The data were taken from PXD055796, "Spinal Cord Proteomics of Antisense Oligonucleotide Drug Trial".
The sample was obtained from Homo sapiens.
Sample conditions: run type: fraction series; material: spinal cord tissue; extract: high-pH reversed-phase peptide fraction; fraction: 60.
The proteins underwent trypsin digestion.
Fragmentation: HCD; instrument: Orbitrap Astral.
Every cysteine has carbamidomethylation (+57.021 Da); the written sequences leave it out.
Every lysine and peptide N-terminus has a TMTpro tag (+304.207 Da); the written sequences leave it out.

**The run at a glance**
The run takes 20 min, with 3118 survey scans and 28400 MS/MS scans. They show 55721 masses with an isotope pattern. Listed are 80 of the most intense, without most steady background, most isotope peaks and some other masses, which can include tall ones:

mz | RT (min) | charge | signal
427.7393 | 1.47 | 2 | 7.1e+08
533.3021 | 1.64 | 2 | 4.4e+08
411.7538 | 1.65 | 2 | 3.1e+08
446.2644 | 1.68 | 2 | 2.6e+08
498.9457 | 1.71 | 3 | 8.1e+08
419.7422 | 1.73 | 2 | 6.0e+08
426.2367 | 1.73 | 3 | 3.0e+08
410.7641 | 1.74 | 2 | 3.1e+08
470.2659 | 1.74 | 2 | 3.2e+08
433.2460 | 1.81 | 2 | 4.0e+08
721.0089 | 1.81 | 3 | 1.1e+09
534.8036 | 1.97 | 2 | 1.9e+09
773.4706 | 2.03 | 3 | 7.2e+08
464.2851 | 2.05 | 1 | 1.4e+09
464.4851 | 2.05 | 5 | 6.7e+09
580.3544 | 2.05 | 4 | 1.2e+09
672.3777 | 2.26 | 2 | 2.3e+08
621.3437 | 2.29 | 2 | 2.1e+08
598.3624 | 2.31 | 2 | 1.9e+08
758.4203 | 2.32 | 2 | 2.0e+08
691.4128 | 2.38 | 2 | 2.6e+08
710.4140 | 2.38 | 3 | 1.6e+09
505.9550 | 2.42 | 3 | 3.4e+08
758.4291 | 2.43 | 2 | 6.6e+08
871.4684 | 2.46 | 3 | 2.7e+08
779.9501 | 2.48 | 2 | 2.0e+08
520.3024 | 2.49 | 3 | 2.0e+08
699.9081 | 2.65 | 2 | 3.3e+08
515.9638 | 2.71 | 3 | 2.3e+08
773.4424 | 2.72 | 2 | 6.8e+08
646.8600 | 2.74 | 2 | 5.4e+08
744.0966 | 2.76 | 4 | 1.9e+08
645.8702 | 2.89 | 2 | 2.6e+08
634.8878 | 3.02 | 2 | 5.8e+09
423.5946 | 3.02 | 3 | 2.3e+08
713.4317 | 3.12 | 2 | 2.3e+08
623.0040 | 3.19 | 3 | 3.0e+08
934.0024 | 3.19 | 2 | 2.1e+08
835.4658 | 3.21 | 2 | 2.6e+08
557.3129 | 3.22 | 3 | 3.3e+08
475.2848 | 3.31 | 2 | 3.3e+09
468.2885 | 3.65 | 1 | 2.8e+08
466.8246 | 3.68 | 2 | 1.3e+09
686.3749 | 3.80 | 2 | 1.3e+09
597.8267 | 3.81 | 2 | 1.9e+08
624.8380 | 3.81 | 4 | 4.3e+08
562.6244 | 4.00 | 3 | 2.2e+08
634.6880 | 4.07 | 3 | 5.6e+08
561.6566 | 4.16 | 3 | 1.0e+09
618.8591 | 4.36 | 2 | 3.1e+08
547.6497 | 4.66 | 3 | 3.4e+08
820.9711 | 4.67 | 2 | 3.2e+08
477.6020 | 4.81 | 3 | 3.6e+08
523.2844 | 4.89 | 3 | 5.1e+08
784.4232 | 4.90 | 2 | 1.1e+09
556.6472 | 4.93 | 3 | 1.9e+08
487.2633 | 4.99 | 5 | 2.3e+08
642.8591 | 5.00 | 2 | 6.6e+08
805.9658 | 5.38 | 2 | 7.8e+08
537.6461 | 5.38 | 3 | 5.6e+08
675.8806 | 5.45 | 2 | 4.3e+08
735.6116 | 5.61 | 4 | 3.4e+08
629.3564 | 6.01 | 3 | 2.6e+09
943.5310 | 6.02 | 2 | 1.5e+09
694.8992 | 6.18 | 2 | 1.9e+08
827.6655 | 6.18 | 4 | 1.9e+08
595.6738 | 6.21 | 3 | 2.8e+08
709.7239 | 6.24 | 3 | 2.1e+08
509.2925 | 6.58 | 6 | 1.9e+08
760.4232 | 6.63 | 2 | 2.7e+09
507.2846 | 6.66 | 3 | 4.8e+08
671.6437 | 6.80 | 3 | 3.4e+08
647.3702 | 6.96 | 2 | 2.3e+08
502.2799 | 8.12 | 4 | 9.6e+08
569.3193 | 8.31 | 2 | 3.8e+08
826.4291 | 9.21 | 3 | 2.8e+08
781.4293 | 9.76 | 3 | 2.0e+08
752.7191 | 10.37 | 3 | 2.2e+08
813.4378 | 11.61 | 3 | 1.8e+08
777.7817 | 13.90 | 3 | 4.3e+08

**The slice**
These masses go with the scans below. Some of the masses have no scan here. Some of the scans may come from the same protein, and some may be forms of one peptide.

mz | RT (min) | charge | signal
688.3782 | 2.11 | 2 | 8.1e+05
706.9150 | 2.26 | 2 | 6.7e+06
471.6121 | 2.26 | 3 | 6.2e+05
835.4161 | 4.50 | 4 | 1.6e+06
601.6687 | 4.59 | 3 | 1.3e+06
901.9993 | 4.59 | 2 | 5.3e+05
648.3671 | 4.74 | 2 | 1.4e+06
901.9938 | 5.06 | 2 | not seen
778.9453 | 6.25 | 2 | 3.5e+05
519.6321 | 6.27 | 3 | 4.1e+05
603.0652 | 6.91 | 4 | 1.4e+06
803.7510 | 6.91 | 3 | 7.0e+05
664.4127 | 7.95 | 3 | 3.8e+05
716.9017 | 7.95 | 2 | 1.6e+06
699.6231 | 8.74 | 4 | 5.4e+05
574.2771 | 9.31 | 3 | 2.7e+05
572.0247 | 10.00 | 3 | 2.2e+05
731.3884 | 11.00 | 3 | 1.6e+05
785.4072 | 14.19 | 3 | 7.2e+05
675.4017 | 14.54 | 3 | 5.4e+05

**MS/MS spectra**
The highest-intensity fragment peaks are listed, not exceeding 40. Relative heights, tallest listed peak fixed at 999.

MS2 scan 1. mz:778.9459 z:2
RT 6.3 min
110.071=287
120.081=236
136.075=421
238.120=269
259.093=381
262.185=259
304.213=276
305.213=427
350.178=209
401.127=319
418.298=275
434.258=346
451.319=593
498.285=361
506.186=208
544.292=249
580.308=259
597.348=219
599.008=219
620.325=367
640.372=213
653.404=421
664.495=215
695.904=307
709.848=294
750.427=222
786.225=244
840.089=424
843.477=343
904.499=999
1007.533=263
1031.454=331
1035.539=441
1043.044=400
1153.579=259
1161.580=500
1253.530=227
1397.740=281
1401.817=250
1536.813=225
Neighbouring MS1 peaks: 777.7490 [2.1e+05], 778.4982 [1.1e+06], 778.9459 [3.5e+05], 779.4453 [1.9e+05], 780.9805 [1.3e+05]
Call: EEIEVMAK
How sure: 0.95
Other contenders: none
Protein: CAAX prenyl protease 1 homolog (ZMPSTE24, O75844)
Ion assignments: cleaved tag 305.213; b1 434.258; y1 451.319; y3 653.404; b5 904.499; b6 1035.539

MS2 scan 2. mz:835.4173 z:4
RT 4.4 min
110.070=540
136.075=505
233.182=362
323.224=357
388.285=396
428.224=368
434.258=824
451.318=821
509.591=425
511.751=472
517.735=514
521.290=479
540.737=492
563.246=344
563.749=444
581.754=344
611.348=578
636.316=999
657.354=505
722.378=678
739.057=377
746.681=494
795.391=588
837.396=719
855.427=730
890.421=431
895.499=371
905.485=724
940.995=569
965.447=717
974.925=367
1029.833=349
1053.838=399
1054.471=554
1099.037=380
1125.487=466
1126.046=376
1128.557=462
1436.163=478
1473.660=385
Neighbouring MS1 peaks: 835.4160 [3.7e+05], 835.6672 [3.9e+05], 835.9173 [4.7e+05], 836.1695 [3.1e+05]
Call: no confident match

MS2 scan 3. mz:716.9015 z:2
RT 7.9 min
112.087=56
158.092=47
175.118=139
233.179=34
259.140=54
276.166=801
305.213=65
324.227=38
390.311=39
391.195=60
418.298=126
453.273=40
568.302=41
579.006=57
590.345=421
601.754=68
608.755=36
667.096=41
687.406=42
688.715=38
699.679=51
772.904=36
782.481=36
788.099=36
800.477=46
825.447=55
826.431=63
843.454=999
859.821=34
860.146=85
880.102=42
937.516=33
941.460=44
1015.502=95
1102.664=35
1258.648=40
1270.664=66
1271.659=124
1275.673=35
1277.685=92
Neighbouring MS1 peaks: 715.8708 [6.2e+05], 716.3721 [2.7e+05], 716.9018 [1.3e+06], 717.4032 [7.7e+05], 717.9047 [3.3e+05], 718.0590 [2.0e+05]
Call: IGDPLLEDTR
How sure: 0.99
Other contenders: none
Protein: 4-trimethylaminobutyraldehyde dehydrogenase (ALDH9A1, P49189)
Ion assignments: imm(R-NH3) 112.087; y1-NH3 158.092; y1 175.118; y2-NH3 259.140; y2 276.166; cleaved tag 305.213; int(PLL) 324.227; y3 391.195; b1 418.298; int(PLLE) 453.273; b3 590.345; b5 800.477; y7-H2O 825.447; y7-NH3 826.431; y7 843.454; y8-NH3 941.460; y9 1015.502

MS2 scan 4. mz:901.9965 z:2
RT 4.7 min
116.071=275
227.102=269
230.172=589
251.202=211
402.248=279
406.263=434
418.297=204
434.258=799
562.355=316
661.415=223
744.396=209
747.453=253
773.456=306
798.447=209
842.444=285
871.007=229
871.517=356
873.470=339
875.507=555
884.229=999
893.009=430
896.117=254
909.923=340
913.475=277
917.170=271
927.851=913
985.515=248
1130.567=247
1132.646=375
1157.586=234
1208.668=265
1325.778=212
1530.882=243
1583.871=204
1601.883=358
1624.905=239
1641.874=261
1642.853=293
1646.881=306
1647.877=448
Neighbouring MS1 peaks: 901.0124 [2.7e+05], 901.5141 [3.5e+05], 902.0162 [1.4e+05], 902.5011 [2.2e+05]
Call: TVLEAGTQAPEGVAR
How sure: 0.55
Other contenders: none of these, 0.45
Protein: CDK5 regulatory subunit-associated protein 3 (CDK5RAP3, Q96JB5), if the peptide is right
Ion assignments: y4 402.248; b1 406.263; b4 747.453; b6 875.507; prec-H2O++ 893.009; y10 985.515

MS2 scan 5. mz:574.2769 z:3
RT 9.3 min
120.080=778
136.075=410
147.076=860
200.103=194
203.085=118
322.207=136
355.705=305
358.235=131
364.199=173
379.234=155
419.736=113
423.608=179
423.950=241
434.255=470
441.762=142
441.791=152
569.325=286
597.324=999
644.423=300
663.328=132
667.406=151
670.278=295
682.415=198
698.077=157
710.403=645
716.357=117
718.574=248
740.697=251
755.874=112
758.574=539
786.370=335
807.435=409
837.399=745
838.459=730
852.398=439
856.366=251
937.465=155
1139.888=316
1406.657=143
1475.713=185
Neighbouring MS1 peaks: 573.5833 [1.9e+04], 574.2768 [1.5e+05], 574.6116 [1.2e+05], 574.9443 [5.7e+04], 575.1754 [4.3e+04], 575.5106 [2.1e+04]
Call: EYLQMAQN[Deamidated]GSFQ
How sure: 0.40
Other contenders: none of these, 0.60
Protein: Cysteine--tRNA ligase, cytoplasmic (CARS1, P49589), if the peptide is right
Ion assignments: imm(F) 120.080; imm(Y) 136.075; y1 147.076; int(AQ) 200.103; int(MA) 203.085; b1 434.255; a2 569.325; b2 597.324; a3 682.415; b3 710.403; b4 838.459

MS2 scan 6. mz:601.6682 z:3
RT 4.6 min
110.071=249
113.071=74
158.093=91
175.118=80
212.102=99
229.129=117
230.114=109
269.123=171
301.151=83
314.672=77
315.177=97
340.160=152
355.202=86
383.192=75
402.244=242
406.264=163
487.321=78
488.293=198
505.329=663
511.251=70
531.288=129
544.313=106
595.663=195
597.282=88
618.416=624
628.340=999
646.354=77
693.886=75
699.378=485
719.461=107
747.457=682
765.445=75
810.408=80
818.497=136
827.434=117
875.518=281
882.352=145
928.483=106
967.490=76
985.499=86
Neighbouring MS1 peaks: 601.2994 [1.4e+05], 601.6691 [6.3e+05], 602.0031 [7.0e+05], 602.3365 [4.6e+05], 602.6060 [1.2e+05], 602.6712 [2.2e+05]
Call: TVLEAGTQAPEGVAR
How sure: 0.99
Other contenders: none
Protein: CDK5 regulatory subunit-associated protein 3 (CDK5RAP3, Q96JB5)
Ion assignments: y1-NH3 158.093; y1 175.118; int(TQ-H2O) 212.102; y2-NH3 229.129; int(TQ) 230.114; int(TQA) 301.151; y6++ 314.672; int(PEGV) 383.192; y4 402.244; b1 406.264; b2-H2O 487.321; b2 505.329; y5 531.288; prec-H2O+++ 595.663; b3 618.416; y6 628.340; y7 699.378; a4 719.461; b4 747.457; y8-NH3 810.408; b5 818.497; y8 827.434; b6 875.518; y9 928.483; y10-H2O 967.490; y10 985.499

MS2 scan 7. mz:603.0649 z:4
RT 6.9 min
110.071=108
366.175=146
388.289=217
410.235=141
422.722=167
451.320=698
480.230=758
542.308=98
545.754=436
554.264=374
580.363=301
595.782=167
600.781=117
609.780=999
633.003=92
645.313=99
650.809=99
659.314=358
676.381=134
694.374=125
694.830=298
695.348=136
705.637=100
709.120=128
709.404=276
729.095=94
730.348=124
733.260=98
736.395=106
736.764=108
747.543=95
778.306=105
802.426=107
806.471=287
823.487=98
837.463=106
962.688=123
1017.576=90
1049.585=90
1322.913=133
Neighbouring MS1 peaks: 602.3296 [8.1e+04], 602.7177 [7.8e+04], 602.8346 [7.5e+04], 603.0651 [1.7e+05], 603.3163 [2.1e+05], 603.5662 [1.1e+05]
Call: CHELDMQVAALQEEK
How sure: 0.99
Other contenders: none
Protein: Protein Hook homolog 3 (HOOK3, Q86VS8)
Ion assignments: imm(H) 110.071; b3++ 366.175; y4-H2O++ 410.235; b4++ 422.722; y1 451.320; b5++ 480.230; b6++ 545.754; y2 580.363; b7-H2O++ 600.781; b7++ 609.780; b8-NH3++ 650.809; b8++ 659.314; b9++ 694.830; y3 709.404; b10++ 730.348; y4 837.463

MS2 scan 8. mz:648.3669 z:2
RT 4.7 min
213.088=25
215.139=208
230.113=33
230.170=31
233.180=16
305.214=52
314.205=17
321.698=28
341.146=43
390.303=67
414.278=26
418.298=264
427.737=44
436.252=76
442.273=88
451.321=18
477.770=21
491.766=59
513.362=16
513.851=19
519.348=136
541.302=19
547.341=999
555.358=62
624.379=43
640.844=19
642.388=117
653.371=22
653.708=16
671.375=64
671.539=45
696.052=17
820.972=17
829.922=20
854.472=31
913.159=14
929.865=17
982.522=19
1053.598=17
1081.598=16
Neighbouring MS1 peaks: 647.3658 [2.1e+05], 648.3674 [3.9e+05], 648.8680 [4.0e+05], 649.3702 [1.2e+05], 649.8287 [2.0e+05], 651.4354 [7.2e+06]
Call: HISPDQVPV
How sure: 0.99
Other contenders: none
Protein: SEC14-like protein 2 (SEC14L2, O76054)
Ion assignments: y2 215.139; cleaved tag 305.214; y3 314.205; int(PDQ) 341.146; a1 414.278; b5++ 427.737; b1 442.273; b6++ 491.766; b7++ 541.302; b2 555.358; b3-H2O 624.379; b3 642.388; b5 854.472; b6 982.522; a7 1053.598; b7 1081.598

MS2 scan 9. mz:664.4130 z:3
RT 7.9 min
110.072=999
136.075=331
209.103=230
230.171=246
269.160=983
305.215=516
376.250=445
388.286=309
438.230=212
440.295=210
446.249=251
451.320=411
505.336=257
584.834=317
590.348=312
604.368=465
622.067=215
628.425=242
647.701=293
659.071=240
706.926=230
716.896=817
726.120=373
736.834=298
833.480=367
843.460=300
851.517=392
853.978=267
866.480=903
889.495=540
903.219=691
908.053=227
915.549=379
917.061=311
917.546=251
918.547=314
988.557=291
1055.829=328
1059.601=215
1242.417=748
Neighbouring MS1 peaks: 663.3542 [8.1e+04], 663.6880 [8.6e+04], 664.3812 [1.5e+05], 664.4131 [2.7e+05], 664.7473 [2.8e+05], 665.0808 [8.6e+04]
Call: AAFKIWSQK
How sure: 0.90
Other contenders: none
Protein: 4-trimethylaminobutyraldehyde dehydrogenase (ALDH9A1, P49189)
Ion assignments: cleaved tag 305.215; b1 376.250; y1 451.320; b7++ 706.926

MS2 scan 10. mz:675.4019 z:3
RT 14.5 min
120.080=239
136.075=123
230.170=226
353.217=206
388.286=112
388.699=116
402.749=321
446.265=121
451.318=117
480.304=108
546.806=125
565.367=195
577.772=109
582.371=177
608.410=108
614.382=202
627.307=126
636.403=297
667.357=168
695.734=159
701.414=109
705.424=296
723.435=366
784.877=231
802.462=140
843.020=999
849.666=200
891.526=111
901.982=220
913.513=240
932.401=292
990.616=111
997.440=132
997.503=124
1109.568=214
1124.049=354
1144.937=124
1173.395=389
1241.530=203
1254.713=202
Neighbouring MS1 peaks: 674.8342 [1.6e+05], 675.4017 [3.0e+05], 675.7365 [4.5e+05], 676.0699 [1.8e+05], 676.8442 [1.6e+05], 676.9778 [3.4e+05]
Call: FLASVSTVLTSKY
How sure: 0.99
Other contenders: none
Protein: Hemoglobin subunit alpha (HBA1, P69905) (or a close relative)
Ion assignments: imm(F) 120.080; imm(Y) 136.075; b2 565.367; a3 608.410; y2 614.382; b3 636.403; y3 701.414; b4-H2O 705.424; b4 723.435; y4 802.462; b6-H2O 891.526

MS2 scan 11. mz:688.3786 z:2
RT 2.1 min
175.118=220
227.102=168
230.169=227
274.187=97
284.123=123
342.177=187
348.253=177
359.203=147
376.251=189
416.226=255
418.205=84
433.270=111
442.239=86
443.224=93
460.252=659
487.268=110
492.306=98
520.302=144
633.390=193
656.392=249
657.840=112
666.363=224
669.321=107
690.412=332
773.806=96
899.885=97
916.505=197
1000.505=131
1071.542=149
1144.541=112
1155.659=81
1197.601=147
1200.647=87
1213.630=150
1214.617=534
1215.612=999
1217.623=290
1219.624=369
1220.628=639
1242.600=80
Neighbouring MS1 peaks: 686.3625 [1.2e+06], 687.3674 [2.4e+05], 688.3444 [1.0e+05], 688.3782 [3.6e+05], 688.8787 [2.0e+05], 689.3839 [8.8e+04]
Call: AGSLGPETPSR
How sure: 0.99
Other contenders: none
Protein: Serine/threonine-protein kinase WNK2 (WNK2, Q9Y3S1)
Ion assignments: y1 175.118; int(GPE) 284.123; y3-NH3 342.177; a1 348.253; y3 359.203; b1 376.251; b2 433.270; y4-H2O 442.239; y4-NH3 443.224; y4 460.252; a3 492.306; b3 520.302; b4 633.390; y6-NH3 669.321; b5 690.412; b7 916.505; y10 1000.505

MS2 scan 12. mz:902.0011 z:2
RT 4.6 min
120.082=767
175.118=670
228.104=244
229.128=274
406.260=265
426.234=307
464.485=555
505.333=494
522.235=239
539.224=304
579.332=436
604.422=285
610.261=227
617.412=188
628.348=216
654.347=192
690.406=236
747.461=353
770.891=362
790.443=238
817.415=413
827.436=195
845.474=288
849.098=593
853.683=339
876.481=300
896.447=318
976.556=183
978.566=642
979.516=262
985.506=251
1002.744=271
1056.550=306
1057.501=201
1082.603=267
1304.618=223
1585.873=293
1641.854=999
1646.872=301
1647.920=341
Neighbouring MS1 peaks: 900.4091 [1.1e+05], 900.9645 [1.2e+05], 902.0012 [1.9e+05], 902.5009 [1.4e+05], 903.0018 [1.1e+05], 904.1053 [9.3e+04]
The same neutral mass as scan 6, at another charge and at about the same time. Recurring here: scan 6's b1, b2, b4, y1, y6, y8 and y10.
Call: TVLEAGTQAPEGVAR
How sure: 0.99
Other contenders: none
Protein: CDK5 regulatory subunit-associated protein 3 (CDK5RAP3, Q96JB5)
Ion assignments: y1 175.118; y2-NH3 229.128; b1 406.260; b2 505.333; y6 628.348; b4 747.461; y8 827.436; b7 976.556; y10 985.506; y11 1056.550

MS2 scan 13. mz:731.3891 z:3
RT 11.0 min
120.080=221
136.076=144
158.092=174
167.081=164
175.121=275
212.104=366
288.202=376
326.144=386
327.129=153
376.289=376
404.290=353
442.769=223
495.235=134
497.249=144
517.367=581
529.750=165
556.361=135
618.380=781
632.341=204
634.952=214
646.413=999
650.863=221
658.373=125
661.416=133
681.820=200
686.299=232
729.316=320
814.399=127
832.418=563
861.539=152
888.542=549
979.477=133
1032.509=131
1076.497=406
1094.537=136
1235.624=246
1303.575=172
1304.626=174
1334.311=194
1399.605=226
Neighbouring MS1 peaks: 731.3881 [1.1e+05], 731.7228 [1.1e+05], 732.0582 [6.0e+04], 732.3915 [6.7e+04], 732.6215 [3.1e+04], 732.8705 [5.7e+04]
Call: VLELEPNNFEATNELR
How sure: 0.99
Other contenders: none
Protein: RNA polymerase II-associated protein 3 (RPAP3, Q9H6T3)
Ion assignments: imm(F) 120.080; y1-NH3 158.092; y1 175.121; int(PN) 212.104; y2 288.202; a1 376.289; b1 404.290; b2 517.367; y5 632.341; b3 646.413; y7-H2O 814.399; y7 832.418; b5 888.542; y8 979.477; y9-NH3 1076.497; y11 1304.626

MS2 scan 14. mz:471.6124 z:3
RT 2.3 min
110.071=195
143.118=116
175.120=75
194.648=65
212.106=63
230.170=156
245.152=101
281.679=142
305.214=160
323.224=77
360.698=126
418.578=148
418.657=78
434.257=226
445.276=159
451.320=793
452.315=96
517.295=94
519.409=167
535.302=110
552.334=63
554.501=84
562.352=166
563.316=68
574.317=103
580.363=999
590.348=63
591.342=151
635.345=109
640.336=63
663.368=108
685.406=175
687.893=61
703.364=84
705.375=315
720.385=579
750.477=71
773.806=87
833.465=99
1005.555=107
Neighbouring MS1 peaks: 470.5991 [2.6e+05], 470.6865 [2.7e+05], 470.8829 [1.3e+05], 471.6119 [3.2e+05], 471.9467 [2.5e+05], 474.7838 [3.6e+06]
Call: ETQGIEK
How sure: 0.99
Other contenders: none
Protein: Catenin delta-1 (CTNND1, O60716)
Ion assignments: y2-H2O++ 281.679; cleaved tag 305.214; b1 434.257; y1 451.320; b2-H2O 517.295; b2 535.302; y2-H2O 562.352; y2 580.363; b3 663.368; b4-NH3 703.364; b4 720.385; y4 750.477; b5 833.465

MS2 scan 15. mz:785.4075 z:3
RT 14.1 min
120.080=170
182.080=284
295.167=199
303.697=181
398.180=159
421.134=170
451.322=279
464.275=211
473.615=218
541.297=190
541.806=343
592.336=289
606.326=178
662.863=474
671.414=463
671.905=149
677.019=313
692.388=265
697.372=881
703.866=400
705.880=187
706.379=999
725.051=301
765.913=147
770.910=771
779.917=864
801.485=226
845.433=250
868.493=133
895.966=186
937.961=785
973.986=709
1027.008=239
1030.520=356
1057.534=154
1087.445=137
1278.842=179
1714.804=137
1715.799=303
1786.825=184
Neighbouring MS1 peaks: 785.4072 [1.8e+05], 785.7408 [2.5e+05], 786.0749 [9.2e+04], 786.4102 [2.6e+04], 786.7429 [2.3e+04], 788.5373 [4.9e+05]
Call: DKDDELSFMEGAIIY
How sure: 0.99
Other contenders: none
Protein: Abl interactor 1 (ABI1, Q8IZP0)
Ion assignments: imm(F) 120.080; y1 182.080; y2 295.167; b4++ 541.806; b5++ 606.326; b6++ 662.863; b7-H2O++ 697.372; b7++ 706.379; b8-H2O++ 770.910; b8++ 779.917; b9++ 845.433; b12++ 973.986; b13++ 1030.520

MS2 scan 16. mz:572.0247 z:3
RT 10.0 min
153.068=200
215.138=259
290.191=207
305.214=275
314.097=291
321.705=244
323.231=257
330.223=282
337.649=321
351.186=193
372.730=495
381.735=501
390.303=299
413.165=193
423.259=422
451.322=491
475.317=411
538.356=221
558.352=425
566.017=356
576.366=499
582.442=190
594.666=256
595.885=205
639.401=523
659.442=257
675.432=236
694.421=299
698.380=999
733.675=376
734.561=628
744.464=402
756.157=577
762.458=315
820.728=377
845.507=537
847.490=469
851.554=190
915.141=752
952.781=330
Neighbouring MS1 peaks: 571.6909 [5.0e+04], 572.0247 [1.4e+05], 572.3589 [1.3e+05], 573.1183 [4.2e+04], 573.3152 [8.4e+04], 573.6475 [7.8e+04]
Call: LASVSTVLTSK
How sure: 0.99
Other contenders: none
Protein: Hemoglobin subunit alpha (HBA1, P69905) (or a close relative)
Ion assignments: cleaved tag 305.214; a1 390.303; y1 451.322; y2 538.356; b3-H2O 558.352; prec-H2O+++ 566.017; b3 576.366; y3 639.401; b4 675.432; b5-H2O 744.464; b5 762.458; b6-H2O 845.507; y5 851.554

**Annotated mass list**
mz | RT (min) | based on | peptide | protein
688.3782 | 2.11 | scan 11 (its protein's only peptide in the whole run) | AGSLGPETPSR | WNK2 (rests on one peptide)
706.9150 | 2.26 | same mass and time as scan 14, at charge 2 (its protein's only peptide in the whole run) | ETQGIEK | CTNND1 (rests on one peptide)
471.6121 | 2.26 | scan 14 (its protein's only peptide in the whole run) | ETQGIEK | CTNND1 (rests on one peptide)
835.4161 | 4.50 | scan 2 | unknown | -
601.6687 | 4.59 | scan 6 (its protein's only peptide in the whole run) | TVLEAGTQAPEGVAR | CDK5RAP3 (rests on one peptide)
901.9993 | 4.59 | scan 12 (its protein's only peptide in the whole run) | TVLEAGTQAPEGVAR | CDK5RAP3 (rests on one peptide)
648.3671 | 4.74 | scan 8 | HISPDQVPV | SEC14L2
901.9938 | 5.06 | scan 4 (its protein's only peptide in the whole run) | TVLEAGTQAPEGVAR (uncertain) | CDK5RAP3, if the peptide is right (rests on one peptide)
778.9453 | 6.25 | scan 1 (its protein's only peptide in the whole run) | EEIEVMAK | ZMPSTE24 (rests on one peptide)
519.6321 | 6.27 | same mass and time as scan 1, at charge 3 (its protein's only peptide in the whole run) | EEIEVMAK | ZMPSTE24 (rests on one peptide)
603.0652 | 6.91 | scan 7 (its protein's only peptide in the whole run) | CHELDMQVAALQEEK | HOOK3 (rests on one peptide)
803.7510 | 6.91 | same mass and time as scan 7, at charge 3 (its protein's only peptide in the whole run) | CHELDMQVAALQEEK | HOOK3 (rests on one peptide)
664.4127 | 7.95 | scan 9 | AAFKIWSQK | ALDH9A1
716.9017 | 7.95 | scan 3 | IGDPLLEDTR | ALDH9A1
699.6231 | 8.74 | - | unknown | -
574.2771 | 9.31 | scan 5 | EYLQMAQN[Deamidated]GSFQ (only a guess) | CARS1, if the peptide is right
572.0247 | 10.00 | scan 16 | LASVSTVLTSK | HBA1 (or a close relative)
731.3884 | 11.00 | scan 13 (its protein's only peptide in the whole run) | VLELEPNNFEATNELR | RPAP3 (rests on one peptide)
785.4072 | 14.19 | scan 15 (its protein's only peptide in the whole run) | DKDDELSFMEGAIIY | ABI1 (rests on one peptide)
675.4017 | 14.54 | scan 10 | FLASVSTVLTSKY | HBA1 (or a close relative)

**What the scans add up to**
- Scans 3 and 9: 2 peptides of 4-trimethylaminobutyraldehyde dehydrogenase (ALDH9A1, P49189). These scans cover residues 60-68 and 317-326 of its 494 residues.
- Scans 10 and 16: 2 peptides of Hemoglobin subunit alpha (HBA1, P69905). These scans cover residues 129-141 of its 142 residues.